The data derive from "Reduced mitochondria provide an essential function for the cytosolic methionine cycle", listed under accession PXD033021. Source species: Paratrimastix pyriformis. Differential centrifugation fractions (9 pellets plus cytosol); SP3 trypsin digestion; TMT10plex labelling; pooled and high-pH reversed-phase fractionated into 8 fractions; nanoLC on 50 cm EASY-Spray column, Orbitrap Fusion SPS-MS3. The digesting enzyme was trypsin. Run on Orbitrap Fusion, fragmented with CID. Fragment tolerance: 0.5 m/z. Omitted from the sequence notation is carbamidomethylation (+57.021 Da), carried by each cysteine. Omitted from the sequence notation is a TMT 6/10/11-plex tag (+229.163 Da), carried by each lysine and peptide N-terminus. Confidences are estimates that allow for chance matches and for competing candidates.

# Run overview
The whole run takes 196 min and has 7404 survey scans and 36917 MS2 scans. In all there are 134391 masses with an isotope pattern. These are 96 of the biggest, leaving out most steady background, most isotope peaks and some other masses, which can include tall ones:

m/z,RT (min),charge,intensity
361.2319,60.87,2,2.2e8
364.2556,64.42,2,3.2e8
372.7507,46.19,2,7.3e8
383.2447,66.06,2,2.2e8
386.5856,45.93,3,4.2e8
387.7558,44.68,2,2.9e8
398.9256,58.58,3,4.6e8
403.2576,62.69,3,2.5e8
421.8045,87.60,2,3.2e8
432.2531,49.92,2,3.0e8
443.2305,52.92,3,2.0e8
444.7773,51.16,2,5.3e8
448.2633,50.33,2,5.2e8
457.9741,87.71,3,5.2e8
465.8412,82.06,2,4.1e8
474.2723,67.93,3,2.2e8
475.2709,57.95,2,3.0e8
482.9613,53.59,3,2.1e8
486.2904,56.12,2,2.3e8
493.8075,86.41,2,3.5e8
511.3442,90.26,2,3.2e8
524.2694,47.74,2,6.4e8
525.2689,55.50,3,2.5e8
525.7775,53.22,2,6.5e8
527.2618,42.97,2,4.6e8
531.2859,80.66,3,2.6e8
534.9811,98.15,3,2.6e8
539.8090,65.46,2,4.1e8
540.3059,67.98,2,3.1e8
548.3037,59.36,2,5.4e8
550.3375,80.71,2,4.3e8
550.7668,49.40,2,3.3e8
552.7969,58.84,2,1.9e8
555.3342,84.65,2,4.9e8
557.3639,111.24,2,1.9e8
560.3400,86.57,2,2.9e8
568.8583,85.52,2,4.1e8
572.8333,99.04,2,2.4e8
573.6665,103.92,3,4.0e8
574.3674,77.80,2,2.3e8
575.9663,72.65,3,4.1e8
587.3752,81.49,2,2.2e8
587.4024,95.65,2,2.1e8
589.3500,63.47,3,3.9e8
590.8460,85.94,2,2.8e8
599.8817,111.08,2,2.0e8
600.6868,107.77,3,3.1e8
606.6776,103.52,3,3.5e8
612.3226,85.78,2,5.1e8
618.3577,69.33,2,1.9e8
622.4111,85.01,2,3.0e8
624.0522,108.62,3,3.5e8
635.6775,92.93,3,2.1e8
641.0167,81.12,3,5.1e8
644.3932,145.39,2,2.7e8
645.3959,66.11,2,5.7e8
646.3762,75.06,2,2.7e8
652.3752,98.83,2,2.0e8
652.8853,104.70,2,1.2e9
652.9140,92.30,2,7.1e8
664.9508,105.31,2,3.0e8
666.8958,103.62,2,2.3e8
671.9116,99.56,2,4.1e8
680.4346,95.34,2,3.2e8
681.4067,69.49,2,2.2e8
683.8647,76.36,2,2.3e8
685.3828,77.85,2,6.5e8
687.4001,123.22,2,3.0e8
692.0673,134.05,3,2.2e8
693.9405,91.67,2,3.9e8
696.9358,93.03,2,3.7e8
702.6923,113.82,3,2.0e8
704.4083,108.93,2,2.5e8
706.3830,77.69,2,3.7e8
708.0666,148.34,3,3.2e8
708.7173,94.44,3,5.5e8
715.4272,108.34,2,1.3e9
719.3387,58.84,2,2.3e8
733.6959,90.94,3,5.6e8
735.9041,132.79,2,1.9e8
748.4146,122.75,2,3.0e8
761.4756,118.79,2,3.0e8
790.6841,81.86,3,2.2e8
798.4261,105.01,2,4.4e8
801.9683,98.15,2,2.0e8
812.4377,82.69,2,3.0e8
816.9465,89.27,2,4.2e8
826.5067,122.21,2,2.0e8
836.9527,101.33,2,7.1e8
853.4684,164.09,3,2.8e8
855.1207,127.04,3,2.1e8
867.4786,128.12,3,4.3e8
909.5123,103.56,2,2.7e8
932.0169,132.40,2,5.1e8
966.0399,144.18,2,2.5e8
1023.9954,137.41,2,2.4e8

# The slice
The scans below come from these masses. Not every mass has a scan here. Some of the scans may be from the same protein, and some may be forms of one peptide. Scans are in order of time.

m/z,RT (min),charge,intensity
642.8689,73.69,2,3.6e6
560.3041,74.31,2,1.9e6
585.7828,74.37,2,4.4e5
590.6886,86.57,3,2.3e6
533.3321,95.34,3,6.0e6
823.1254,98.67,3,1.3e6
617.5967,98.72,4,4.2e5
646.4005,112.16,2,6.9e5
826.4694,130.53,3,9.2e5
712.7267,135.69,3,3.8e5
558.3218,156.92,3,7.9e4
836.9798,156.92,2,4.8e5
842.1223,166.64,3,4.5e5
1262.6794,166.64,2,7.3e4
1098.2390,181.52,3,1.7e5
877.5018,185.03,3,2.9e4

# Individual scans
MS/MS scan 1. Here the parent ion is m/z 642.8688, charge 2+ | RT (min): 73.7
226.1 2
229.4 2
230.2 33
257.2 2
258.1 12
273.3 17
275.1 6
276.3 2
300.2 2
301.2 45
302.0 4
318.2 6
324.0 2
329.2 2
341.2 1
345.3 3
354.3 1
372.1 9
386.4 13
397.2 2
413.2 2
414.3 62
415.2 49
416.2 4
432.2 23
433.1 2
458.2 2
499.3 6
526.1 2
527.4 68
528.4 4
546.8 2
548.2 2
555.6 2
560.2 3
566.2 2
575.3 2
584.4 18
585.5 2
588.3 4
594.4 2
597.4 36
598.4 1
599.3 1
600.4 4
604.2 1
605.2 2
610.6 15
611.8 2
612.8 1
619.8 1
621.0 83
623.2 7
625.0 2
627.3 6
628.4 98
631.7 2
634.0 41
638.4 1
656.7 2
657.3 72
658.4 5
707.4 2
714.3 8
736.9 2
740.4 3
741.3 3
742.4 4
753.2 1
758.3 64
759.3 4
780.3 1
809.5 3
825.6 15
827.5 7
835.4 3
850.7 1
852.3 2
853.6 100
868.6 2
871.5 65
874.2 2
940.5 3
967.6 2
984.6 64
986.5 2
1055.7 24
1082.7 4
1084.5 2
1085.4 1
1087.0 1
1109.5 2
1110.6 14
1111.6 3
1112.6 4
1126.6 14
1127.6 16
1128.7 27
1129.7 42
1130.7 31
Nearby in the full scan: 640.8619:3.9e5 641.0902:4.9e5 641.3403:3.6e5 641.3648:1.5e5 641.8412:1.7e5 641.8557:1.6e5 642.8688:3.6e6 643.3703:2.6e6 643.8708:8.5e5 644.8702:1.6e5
Best match: ALLTPQPCR
Probability correct: 99%
Source protein: Eukaryotic translation initiation factor 5B (PAPYR_201, A0ABQ8UV46)
Annotation:
* 273.3 = a1
* 301.2 = b1
* 318.2 = y2-NH3
* 386.4 = a2
* 414.3 = b2
* 432.2 = y3
* 433.1 = y3 isotope
* 499.3 = a3
* 527.4 = b3
* 528.4 = b3 isotope
* 560.2 = y4
* 628.4 = b4
* 634.0 = prec-H2O++
* 657.3 = y5
* 658.4 = y5 isotope
* 740.4 = y6-H2O
* 741.3 = y6-NH3
* 758.3 = y6
* 759.3 = y6 isotope
* 825.6 = a6
* 835.4 = b6-H2O
* 853.6 = b6
* 871.5 = y7
* 984.6 = y8
* 1082.7 = a8
* 1110.6 = b8
* 1111.6 = b8 isotope

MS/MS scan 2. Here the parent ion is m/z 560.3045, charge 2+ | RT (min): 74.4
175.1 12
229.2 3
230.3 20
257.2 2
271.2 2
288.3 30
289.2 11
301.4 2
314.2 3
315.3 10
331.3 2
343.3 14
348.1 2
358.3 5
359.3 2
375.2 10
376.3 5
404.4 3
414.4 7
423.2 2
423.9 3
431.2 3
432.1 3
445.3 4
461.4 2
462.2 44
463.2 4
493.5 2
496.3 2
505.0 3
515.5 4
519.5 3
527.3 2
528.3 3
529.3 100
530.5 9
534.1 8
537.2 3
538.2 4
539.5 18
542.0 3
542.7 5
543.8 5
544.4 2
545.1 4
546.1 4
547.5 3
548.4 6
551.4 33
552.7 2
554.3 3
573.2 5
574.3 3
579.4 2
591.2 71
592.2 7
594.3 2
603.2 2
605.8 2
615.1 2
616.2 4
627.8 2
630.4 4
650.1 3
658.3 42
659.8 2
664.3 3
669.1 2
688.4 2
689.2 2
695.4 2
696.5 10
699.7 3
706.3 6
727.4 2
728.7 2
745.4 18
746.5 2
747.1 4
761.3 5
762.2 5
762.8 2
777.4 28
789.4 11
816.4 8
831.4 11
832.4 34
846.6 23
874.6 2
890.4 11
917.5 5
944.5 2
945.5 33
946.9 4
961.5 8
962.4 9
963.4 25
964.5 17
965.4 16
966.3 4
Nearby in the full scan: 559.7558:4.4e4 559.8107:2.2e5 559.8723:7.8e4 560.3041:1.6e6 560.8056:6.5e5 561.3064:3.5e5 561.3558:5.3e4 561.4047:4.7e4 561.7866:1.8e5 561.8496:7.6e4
Best match: LADEMGVR
Probability correct: 99%
Source protein: Eukaryotic translation initiation factor 5B (PAPYR_201, A0ABQ8UV46)
Annotation:
* 175.1 = y1
* 257.2 = y2-NH3
* 314.2 = y3-NH3
* 315.3 = a1
* 331.3 = y3
* 343.3 = b1
* 414.4 = b2
* 445.3 = y4-NH3
* 462.2 = y4
* 463.2 = y4 isotope
* 529.3 = b3
* 551.4 = prec-H2O++
* 573.2 = y5-H2O
* 591.2 = y5
* 592.2 = y5 isotope
* 630.4 = a4
* 658.3 = b4
* 688.4 = y6-H2O
* 706.3 = y6
* 777.4 = y7
* 789.4 = b5
* 917.5 = a7
* 945.5 = b7

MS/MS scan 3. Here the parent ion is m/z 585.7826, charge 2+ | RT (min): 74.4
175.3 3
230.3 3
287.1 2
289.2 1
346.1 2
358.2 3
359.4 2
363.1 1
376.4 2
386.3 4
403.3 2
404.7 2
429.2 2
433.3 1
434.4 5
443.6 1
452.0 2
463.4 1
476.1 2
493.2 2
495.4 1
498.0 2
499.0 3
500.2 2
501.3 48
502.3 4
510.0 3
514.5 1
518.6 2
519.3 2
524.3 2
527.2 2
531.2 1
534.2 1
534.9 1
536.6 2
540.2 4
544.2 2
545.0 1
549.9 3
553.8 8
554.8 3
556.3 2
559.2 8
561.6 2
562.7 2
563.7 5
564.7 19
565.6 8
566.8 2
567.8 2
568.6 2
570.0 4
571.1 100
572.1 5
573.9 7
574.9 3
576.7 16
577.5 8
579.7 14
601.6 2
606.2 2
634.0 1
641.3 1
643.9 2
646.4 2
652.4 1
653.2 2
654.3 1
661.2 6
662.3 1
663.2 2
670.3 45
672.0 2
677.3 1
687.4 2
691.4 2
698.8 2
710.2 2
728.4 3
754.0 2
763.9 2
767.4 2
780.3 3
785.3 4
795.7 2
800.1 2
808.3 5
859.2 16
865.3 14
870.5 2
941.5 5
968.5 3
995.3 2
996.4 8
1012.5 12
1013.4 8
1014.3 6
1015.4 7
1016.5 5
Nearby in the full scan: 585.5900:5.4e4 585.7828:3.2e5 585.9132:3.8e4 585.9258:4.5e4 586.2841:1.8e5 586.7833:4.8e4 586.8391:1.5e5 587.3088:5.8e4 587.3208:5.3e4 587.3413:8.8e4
Best match: GVDCFGMR
Probability correct: 99%
Source protein: Phosphoenolpyruvate synthase (PAPYR_4455, A0ABQ8UQ76)
Annotation:
* 287.1 = b1
* 346.1 = y3-NH3
* 358.2 = a2
* 386.3 = b2
* 501.3 = b3
* 502.3 = b3 isotope
* 576.7 = prec-H2O++
* 653.2 = y5-NH3
* 661.2 = b4
* 662.3 = b4 isotope
* 670.3 = y5
* 785.3 = y6
* 808.3 = b5
* 865.3 = b6
* 996.4 = b7

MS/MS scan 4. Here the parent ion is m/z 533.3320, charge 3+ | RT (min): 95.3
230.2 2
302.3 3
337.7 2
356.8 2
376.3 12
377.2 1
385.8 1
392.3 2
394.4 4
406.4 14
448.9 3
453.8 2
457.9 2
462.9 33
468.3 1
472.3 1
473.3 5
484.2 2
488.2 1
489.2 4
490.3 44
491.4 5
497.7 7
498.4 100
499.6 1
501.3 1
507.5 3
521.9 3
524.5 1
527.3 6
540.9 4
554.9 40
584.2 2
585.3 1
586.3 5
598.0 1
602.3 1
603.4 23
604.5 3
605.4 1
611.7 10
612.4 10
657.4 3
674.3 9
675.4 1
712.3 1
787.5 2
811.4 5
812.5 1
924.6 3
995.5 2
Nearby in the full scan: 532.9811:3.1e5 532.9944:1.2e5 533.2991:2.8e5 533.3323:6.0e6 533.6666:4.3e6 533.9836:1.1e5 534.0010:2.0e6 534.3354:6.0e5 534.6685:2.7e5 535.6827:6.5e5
Best match: HTPFVIALNK
Probability correct: 99%
Source protein: Eukaryotic translation initiation factor 5B (PAPYR_201, A0ABQ8UV46)
Annotation:
* 302.3 = y3++
* 337.7 = y4++
* 356.8 = b4++
* 376.3 = y1
* 377.2 = y1 isotope
* 394.4 = y5++
* 406.4 = b5++
* 462.9 = b6++
* 473.3 = y2-NH3
* 490.3 = y2
* 491.4 = y2 isotope
* 498.4 = b7++
* 554.9 = b8++
* 603.4 = y3
* 604.5 = y3 isotope
* 611.7 = b9++
* 657.4 = y4-NH3
* 674.3 = y4
* 675.4 = y4 isotope
* 787.5 = y5
* 811.4 = b5
* 812.5 = b5 isotope
* 924.6 = b6

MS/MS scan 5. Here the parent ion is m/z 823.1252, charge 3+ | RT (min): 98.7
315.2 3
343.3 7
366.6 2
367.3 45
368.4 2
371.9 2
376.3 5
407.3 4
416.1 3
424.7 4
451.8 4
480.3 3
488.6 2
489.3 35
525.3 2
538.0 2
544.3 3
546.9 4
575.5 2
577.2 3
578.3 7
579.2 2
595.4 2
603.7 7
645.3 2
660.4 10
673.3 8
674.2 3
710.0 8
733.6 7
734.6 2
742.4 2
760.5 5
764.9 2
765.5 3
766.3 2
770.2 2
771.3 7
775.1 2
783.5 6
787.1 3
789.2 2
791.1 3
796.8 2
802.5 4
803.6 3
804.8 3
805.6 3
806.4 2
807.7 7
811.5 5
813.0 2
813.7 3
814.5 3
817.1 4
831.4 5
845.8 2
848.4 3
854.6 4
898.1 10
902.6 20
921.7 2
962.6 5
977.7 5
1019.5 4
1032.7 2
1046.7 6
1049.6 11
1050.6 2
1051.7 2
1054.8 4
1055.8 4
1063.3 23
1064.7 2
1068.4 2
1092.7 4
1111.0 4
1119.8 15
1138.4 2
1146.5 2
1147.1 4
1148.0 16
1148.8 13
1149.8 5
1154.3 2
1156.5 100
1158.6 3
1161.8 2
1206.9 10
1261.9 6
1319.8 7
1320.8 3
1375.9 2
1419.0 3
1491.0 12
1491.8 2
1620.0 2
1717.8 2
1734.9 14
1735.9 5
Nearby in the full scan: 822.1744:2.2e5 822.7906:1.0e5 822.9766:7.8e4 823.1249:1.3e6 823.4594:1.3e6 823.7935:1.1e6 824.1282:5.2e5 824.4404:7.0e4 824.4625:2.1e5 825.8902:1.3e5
Best match: ISNESAAFVLNDEDKK
Probability correct: 99%
Source protein: DNA replication licensing factor MCM2 (PAPYR_1114, A0ABQ8UVI4)
Annotation:
* 315.2 = a1
* 343.3 = b1
* 367.3 = y2++
* 376.3 = y1
* 489.3 = y4++
* 525.3 = b8++
* 544.3 = b3
* 660.4 = y7++
* 673.3 = b4
* 674.2 = b4 isotope
* 710.0 = y8++
* 733.6 = y2
* 734.6 = y2 isotope
* 742.4 = b5-H2O
* 760.5 = b5
* 783.5 = y9++
* 814.5 = b6-NH3
* 831.4 = b6
* 854.6 = y11++
* 898.1 = y12++
* 902.6 = b7
* 962.6 = y13++
* 977.7 = y4
* 1019.5 = y14++
* 1046.7 = b15++
* 1049.6 = b8
* 1050.6 = b8 isotope
* 1063.3 = y15++
* 1092.7 = y5
* 1206.9 = y6
* 1261.9 = b10
* 1319.8 = y7
* 1320.8 = y7 isotope
* 1375.9 = b11
* 1419.0 = y8
* 1491.0 = b12
* 1491.8 = b12 isotope
* 1734.9 = b14
* 1735.9 = b14 isotope

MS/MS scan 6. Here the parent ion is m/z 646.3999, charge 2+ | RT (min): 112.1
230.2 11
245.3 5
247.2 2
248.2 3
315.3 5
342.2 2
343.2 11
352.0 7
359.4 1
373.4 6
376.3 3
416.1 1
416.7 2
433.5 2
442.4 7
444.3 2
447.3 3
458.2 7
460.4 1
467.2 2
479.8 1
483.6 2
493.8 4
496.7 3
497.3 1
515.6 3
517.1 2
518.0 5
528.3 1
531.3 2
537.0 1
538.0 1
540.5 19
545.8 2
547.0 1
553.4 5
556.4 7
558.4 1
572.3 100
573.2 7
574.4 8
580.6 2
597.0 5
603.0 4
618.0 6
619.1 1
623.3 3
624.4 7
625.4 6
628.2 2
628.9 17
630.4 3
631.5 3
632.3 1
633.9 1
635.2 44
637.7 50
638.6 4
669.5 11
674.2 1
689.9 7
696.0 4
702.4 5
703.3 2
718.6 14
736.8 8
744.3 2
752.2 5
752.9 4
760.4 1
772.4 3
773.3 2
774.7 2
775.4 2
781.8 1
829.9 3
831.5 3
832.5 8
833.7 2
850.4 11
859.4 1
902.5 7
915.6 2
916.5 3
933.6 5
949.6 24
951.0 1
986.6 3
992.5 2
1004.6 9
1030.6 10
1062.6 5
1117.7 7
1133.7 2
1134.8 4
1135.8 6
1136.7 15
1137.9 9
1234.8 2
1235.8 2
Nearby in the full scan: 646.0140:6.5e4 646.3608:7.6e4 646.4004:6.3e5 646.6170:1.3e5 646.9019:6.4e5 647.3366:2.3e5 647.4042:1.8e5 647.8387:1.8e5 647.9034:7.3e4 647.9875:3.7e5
Best match: IVNLYTAIR
Probability correct: 99%
Source protein: DNA replication licensing factor MCM2 (PAPYR_1114, A0ABQ8UVI4)
Annotation:
* 315.3 = a1
* 343.2 = b1
* 556.4 = b3
* 623.3 = y5
* 637.7 = prec-H2O++
* 669.5 = b4
* 832.5 = b5
* 850.4 = y7
* 916.5 = b6-NH3
* 933.6 = b6
* 949.6 = y8
* 986.6 = b7-H2O
* 1004.6 = b7
* 1117.7 = b8

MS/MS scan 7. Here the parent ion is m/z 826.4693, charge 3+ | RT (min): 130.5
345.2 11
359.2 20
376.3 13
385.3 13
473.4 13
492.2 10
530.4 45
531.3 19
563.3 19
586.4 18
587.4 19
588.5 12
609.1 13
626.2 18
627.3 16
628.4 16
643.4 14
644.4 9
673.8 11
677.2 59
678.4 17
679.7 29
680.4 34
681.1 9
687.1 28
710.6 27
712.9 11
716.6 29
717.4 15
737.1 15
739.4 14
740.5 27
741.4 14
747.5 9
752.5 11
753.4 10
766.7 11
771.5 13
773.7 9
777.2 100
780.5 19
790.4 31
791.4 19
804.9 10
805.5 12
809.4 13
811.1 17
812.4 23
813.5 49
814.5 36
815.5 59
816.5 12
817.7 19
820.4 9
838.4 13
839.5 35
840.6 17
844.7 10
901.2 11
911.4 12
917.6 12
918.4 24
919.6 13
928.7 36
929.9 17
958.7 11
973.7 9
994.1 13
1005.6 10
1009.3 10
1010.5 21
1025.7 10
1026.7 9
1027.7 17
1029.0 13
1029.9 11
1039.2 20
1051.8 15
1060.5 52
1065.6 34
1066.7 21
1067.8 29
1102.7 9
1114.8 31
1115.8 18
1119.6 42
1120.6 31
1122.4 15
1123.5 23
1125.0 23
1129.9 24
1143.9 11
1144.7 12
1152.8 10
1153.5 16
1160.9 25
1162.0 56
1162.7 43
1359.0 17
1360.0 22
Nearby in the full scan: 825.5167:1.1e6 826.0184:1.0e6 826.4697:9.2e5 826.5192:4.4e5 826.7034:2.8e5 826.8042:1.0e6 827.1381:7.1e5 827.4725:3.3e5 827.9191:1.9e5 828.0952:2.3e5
Best match: DFANIQSNPFSVLVKPSR
Probability correct: 99%
Source protein: Nucleolar GTP-binding protein 2 (PAPYR_4925, A0ABQ8UL22)
Annotation:
* 345.2 = b1
* 359.2 = y3
* 492.2 = b2
* 563.3 = b3
* 609.1 = b9++
* 677.2 = b4
* 678.4 = b4 isotope
* 680.4 = y10++
* 716.6 = y4
* 717.4 = y4 isotope
* 737.1 = y11++
* 780.5 = y12++
* 790.4 = b5
* 791.4 = b5 isotope
* 815.5 = y5
* 816.5 = y5 isotope
* 844.7 = y13++
* 901.2 = y14++
* 918.4 = b6
* 919.6 = b6 isotope
* 928.7 = y6
* 929.9 = y6 isotope
* 1005.6 = b7
* 1027.7 = y7
* 1060.5 = b15++
* 1114.8 = y8
* 1115.8 = y8 isotope
* 1119.6 = b8
* 1120.6 = b8 isotope

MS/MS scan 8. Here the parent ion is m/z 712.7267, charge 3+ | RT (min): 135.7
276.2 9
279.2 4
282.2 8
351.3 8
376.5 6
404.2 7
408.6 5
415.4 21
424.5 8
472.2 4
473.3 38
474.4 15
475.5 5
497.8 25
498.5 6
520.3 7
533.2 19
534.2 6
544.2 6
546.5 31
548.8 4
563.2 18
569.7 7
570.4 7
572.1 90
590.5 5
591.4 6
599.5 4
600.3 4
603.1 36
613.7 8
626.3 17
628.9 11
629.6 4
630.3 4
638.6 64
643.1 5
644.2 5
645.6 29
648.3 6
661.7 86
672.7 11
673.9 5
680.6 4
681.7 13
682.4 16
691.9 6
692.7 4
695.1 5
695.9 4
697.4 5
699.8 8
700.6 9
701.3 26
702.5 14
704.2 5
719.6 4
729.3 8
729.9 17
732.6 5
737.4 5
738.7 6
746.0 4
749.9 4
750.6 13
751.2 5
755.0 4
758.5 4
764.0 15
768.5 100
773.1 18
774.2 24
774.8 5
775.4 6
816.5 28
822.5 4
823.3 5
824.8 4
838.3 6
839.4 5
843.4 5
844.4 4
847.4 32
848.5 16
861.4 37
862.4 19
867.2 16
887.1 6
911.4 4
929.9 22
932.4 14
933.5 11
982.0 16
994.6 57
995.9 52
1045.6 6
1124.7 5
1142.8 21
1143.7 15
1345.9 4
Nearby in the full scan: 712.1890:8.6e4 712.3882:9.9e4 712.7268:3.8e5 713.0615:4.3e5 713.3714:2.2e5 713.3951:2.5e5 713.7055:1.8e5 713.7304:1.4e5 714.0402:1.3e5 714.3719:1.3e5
Best match: QIGATFFPIASIQEQTR
Probability correct: 99%
Source protein: Eukaryotic translation initiation factor 5B (PAPYR_201, A0ABQ8UV46)
Annotation:
* 276.2 = y2
* 404.2 = y3
* 497.8 = b7++
* 533.2 = y4
* 534.2 = y4 isotope
* 546.5 = b8++
* 572.1 = y10++
* 599.5 = b4
* 603.1 = b9++
* 638.6 = b10++
* 645.6 = y11++
* 681.7 = b11++
* 700.6 = b5
* 774.2 = y6
* 843.4 = y7-H2O
* 847.4 = b6
* 848.5 = b6 isotope
* 861.4 = y7
* 862.4 = y7 isotope
* 867.2 = b14++
* 932.4 = y8
* 933.5 = y8 isotope
* 982.0 = b16++
* 994.6 = b7
* 1045.6 = y9
* 1142.8 = y10
* 1143.7 = y10 isotope

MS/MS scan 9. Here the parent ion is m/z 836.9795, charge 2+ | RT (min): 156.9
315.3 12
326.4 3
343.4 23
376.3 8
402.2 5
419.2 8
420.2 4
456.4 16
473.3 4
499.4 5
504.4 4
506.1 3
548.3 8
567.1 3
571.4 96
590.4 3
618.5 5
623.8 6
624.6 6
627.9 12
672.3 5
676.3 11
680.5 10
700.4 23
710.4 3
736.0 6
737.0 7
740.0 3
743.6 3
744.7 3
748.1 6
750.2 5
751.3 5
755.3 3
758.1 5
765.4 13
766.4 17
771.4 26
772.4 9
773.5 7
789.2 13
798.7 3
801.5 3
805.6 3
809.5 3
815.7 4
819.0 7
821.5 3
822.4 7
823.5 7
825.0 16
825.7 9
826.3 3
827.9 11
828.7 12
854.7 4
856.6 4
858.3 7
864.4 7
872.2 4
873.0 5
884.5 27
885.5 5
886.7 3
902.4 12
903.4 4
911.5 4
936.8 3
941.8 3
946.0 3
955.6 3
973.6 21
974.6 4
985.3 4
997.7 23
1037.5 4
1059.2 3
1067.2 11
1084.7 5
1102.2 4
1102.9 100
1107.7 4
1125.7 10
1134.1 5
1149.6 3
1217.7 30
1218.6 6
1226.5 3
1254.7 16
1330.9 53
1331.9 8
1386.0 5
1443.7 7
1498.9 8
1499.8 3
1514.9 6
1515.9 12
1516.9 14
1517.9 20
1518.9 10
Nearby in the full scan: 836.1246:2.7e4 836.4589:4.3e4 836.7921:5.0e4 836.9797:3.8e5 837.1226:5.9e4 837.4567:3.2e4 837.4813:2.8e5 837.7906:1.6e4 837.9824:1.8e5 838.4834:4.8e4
Best match: ILDEALLQEMLR
Probability correct: 99%
Source protein: DNA replication licensing factor MCM2 (PAPYR_1114, A0ABQ8UVI4)
Annotation:
* 315.3 = a1
* 343.4 = b1
* 402.2 = y3-NH3
* 419.2 = y3
* 456.4 = b2
* 548.3 = y4
* 571.4 = b3
* 672.3 = a4
* 676.3 = y5
* 700.4 = b4
* 743.6 = a5
* 771.4 = b5
* 772.4 = b5 isotope
* 789.2 = y6
* 827.9 = prec-H2O++
* 884.5 = b6
* 902.4 = y7
* 903.4 = y7 isotope
* 955.6 = y8-H2O
* 973.6 = y8
* 974.6 = y8 isotope
* 997.7 = b7
* 1084.7 = y9-H2O
* 1102.9 = y9
* 1107.7 = b8-H2O
* 1125.7 = b8
* 1217.7 = y10
* 1218.6 = y10 isotope
* 1254.7 = b9
* 1330.9 = y11
* 1331.9 = y11 isotope
* 1498.9 = b11
* 1499.8 = b11 isotope

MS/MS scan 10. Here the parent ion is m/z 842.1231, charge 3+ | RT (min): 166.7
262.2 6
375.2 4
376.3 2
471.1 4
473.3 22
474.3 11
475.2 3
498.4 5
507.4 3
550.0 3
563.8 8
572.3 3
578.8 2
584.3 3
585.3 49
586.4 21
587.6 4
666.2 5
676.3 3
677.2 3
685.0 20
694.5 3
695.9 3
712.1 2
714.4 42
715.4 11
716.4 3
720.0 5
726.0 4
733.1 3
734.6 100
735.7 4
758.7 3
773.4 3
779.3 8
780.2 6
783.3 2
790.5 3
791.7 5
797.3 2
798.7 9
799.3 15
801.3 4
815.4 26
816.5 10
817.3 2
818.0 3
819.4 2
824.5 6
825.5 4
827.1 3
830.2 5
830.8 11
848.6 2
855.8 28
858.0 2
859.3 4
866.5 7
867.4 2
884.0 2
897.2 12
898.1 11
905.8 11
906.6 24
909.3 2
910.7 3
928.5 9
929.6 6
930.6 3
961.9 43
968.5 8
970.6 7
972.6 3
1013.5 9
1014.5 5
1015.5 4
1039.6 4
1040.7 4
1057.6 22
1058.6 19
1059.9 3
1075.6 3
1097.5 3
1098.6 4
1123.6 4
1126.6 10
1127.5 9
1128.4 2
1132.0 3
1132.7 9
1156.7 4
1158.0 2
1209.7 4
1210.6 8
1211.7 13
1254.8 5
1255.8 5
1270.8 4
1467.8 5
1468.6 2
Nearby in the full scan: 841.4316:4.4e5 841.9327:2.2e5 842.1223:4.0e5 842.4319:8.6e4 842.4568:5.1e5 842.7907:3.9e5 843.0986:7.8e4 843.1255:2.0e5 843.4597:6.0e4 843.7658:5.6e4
Best match: YDSALSFIQNVELTEPILSR
Probability correct: 99%
Source protein: DNA replication licensing factor MCM2 (PAPYR_1114, A0ABQ8UVI4)
Annotation:
* 262.2 = y2
* 375.2 = y3
* 563.8 = b8++
* 578.8 = y10++
* 585.3 = y5
* 586.4 = y5 isotope
* 666.2 = b4
* 685.0 = b10++
* 714.4 = y6
* 715.4 = y6 isotope
* 734.6 = b11++
* 799.3 = b12++
* 815.4 = y7
* 816.5 = y7 isotope
* 855.8 = b13++
* 866.5 = b6
* 867.4 = b6 isotope
* 897.2 = b14-H2O++
* 928.5 = y8
* 929.6 = y8 isotope
* 961.9 = b15-H2O++
* 970.6 = b15++
* 1013.5 = b7
* 1014.5 = b7 isotope
* 1057.6 = y9
* 1075.6 = b17++
* 1126.6 = b8
* 1127.5 = b8 isotope
* 1132.0 = b18++
* 1156.7 = y10
* 1467.8 = b11
* 1468.6 = b11 isotope

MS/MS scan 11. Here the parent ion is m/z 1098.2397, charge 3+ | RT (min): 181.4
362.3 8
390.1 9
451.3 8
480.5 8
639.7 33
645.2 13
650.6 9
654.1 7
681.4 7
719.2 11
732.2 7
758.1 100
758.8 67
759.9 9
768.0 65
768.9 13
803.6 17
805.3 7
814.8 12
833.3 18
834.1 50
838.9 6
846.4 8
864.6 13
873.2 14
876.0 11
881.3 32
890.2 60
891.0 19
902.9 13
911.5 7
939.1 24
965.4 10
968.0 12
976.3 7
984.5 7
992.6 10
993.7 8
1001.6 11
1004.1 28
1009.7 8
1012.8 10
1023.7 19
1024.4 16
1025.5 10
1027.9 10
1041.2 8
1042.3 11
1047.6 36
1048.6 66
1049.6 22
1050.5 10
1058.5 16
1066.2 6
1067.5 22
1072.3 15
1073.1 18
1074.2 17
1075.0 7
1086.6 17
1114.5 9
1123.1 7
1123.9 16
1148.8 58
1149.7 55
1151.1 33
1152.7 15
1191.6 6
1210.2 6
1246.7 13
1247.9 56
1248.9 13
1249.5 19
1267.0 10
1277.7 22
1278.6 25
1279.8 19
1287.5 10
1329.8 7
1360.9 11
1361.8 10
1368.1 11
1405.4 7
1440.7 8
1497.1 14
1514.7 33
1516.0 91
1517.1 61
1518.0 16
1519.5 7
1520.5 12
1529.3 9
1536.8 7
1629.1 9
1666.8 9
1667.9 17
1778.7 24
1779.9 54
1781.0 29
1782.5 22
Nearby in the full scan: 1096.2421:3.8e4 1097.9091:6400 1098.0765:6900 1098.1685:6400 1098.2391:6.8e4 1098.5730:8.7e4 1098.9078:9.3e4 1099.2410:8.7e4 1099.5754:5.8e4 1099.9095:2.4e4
Best match: EETLTSCNIQEMLPGLVTPLSLSVFER
Probability correct: 90%
Source protein: a variant or close relative of Phosphoenolpyruvate synthase (PAPYR_4455, A0ABQ8UQ76)
Annotation:
* 451.3 = y3
* 758.1 = y14++
* 768.0 = b11++
* 803.6 = b5
* 814.8 = y15++
* 890.2 = b13++
* 1023.7 = b16++
* 1047.6 = y9
* 1073.1 = b17++
* 1114.5 = b18-H2O++
* 1123.9 = b18++
* 1148.8 = y10
* 1247.9 = y11
* 1248.9 = y11 isotope
* 1277.7 = b9
* 1360.9 = y12
* 1361.8 = y12 isotope
* 1514.7 = y14
* 1778.7 = b13

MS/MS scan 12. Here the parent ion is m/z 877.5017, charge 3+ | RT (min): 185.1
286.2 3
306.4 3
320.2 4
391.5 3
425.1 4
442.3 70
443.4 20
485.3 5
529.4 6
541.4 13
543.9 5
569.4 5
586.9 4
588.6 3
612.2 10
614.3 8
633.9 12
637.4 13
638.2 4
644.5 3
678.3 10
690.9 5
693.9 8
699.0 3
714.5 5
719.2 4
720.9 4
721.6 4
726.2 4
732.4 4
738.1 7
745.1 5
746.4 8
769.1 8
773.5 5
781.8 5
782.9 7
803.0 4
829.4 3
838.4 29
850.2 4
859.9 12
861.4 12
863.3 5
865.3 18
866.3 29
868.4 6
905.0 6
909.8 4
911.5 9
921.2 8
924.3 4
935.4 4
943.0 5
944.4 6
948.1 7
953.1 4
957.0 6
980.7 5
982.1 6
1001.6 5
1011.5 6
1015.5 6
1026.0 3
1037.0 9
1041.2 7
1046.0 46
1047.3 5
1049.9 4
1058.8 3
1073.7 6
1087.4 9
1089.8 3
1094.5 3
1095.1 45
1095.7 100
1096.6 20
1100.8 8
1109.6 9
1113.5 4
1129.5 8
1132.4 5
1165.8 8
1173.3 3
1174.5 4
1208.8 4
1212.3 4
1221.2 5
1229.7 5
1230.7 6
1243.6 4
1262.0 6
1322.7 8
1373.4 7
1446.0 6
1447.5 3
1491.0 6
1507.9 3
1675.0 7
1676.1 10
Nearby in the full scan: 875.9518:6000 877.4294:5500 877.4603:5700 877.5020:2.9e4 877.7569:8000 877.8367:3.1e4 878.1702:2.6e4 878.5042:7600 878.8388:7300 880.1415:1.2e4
Best match: LVAQQVLQYFAALQTDAVPGIR
Probability correct: 30%
Source protein: SCY1 protein kinase (PAPYR_95, A0ABQ8UYN6), if the peptide is right
Annotation:
* 442.3 = y4 or b2
* 485.3 = a3
* 541.4 = y5
* 612.2 = y6
* 838.4 = b13++
* 868.4 = b6
* 1037.0 = b17-H2O++ or b17-NH3++
* 1046.0 = b17++
* 1095.1 = y20++ or b18++
* 1109.6 = b8
* 1491.0 = b11
* 1675.0 = b13

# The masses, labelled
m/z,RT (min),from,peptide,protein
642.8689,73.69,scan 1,ALLTPQPCR,Eukaryotic translation initiation factor 5B (A0ABQ8UV46)
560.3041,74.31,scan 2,LADEMGVR,Eukaryotic translation initiation factor 5B (A0ABQ8UV46)
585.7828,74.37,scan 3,GVDCFGMR,Phosphoenolpyruvate synthase (A0ABQ8UQ76)
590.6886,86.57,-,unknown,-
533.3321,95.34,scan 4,HTPFVIALNK,Eukaryotic translation initiation factor 5B (A0ABQ8UV46)
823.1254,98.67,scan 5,ISNESAAFVLNDEDKK,DNA replication licensing factor MCM2 (A0ABQ8UVI4)
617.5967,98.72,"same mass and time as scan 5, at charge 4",ISNESAAFVLNDEDKK,DNA replication licensing factor MCM2 (A0ABQ8UVI4)
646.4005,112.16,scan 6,IVNLYTAIR,DNA replication licensing factor MCM2 (A0ABQ8UVI4)
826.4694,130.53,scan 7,DFANIQSNPFSVLVKPSR,Nucleolar GTP-binding protein 2 (A0ABQ8UL22)
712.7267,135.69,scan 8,QIGATFFPIASIQEQTR,Eukaryotic translation initiation factor 5B (A0ABQ8UV46)
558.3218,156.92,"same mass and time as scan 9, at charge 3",ILDEALLQEMLR,DNA replication licensing factor MCM2 (A0ABQ8UVI4)
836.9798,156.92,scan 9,ILDEALLQEMLR,DNA replication licensing factor MCM2 (A0ABQ8UVI4)
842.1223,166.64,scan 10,YDSALSFIQNVELTEPILSR,DNA replication licensing factor MCM2 (A0ABQ8UVI4)
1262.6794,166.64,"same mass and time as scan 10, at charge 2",YDSALSFIQNVELTEPILSR,DNA replication licensing factor MCM2 (A0ABQ8UVI4)
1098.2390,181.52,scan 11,EETLTSCNIQEMLPGLVTPLSLSVFER,a variant or close relative of Phosphoenolpyruvate synthase (A0ABQ8UQ76)
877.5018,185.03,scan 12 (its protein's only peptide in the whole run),LVAQQVLQYFAALQTDAVPGIR (only a guess),"SCY1 protein kinase (A0ABQ8UYN6), if the peptide is right (rests on one peptide)"

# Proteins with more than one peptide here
- Scans 1, 2, 4 and 8: 4 peptides of Eukaryotic translation initiation factor 5B (PAPYR_201, A0ABQ8UV46). These scans cover residues 448-464, 530-539, 685-693 and 830-837 of its 1040 residues.
- Scans 3 and 11: 2 peptides of Phosphoenolpyruvate synthase (PAPYR_4455, A0ABQ8UQ76) or of its close relatives.
- Scans 5, 6, 9 and 10: 4 peptides of DNA replication licensing factor MCM2 (PAPYR_1114, A0ABQ8UVI4). These scans cover residues 975-986, 1235-1250, 1424-1443 and 1630-1638 of its 1830 residues.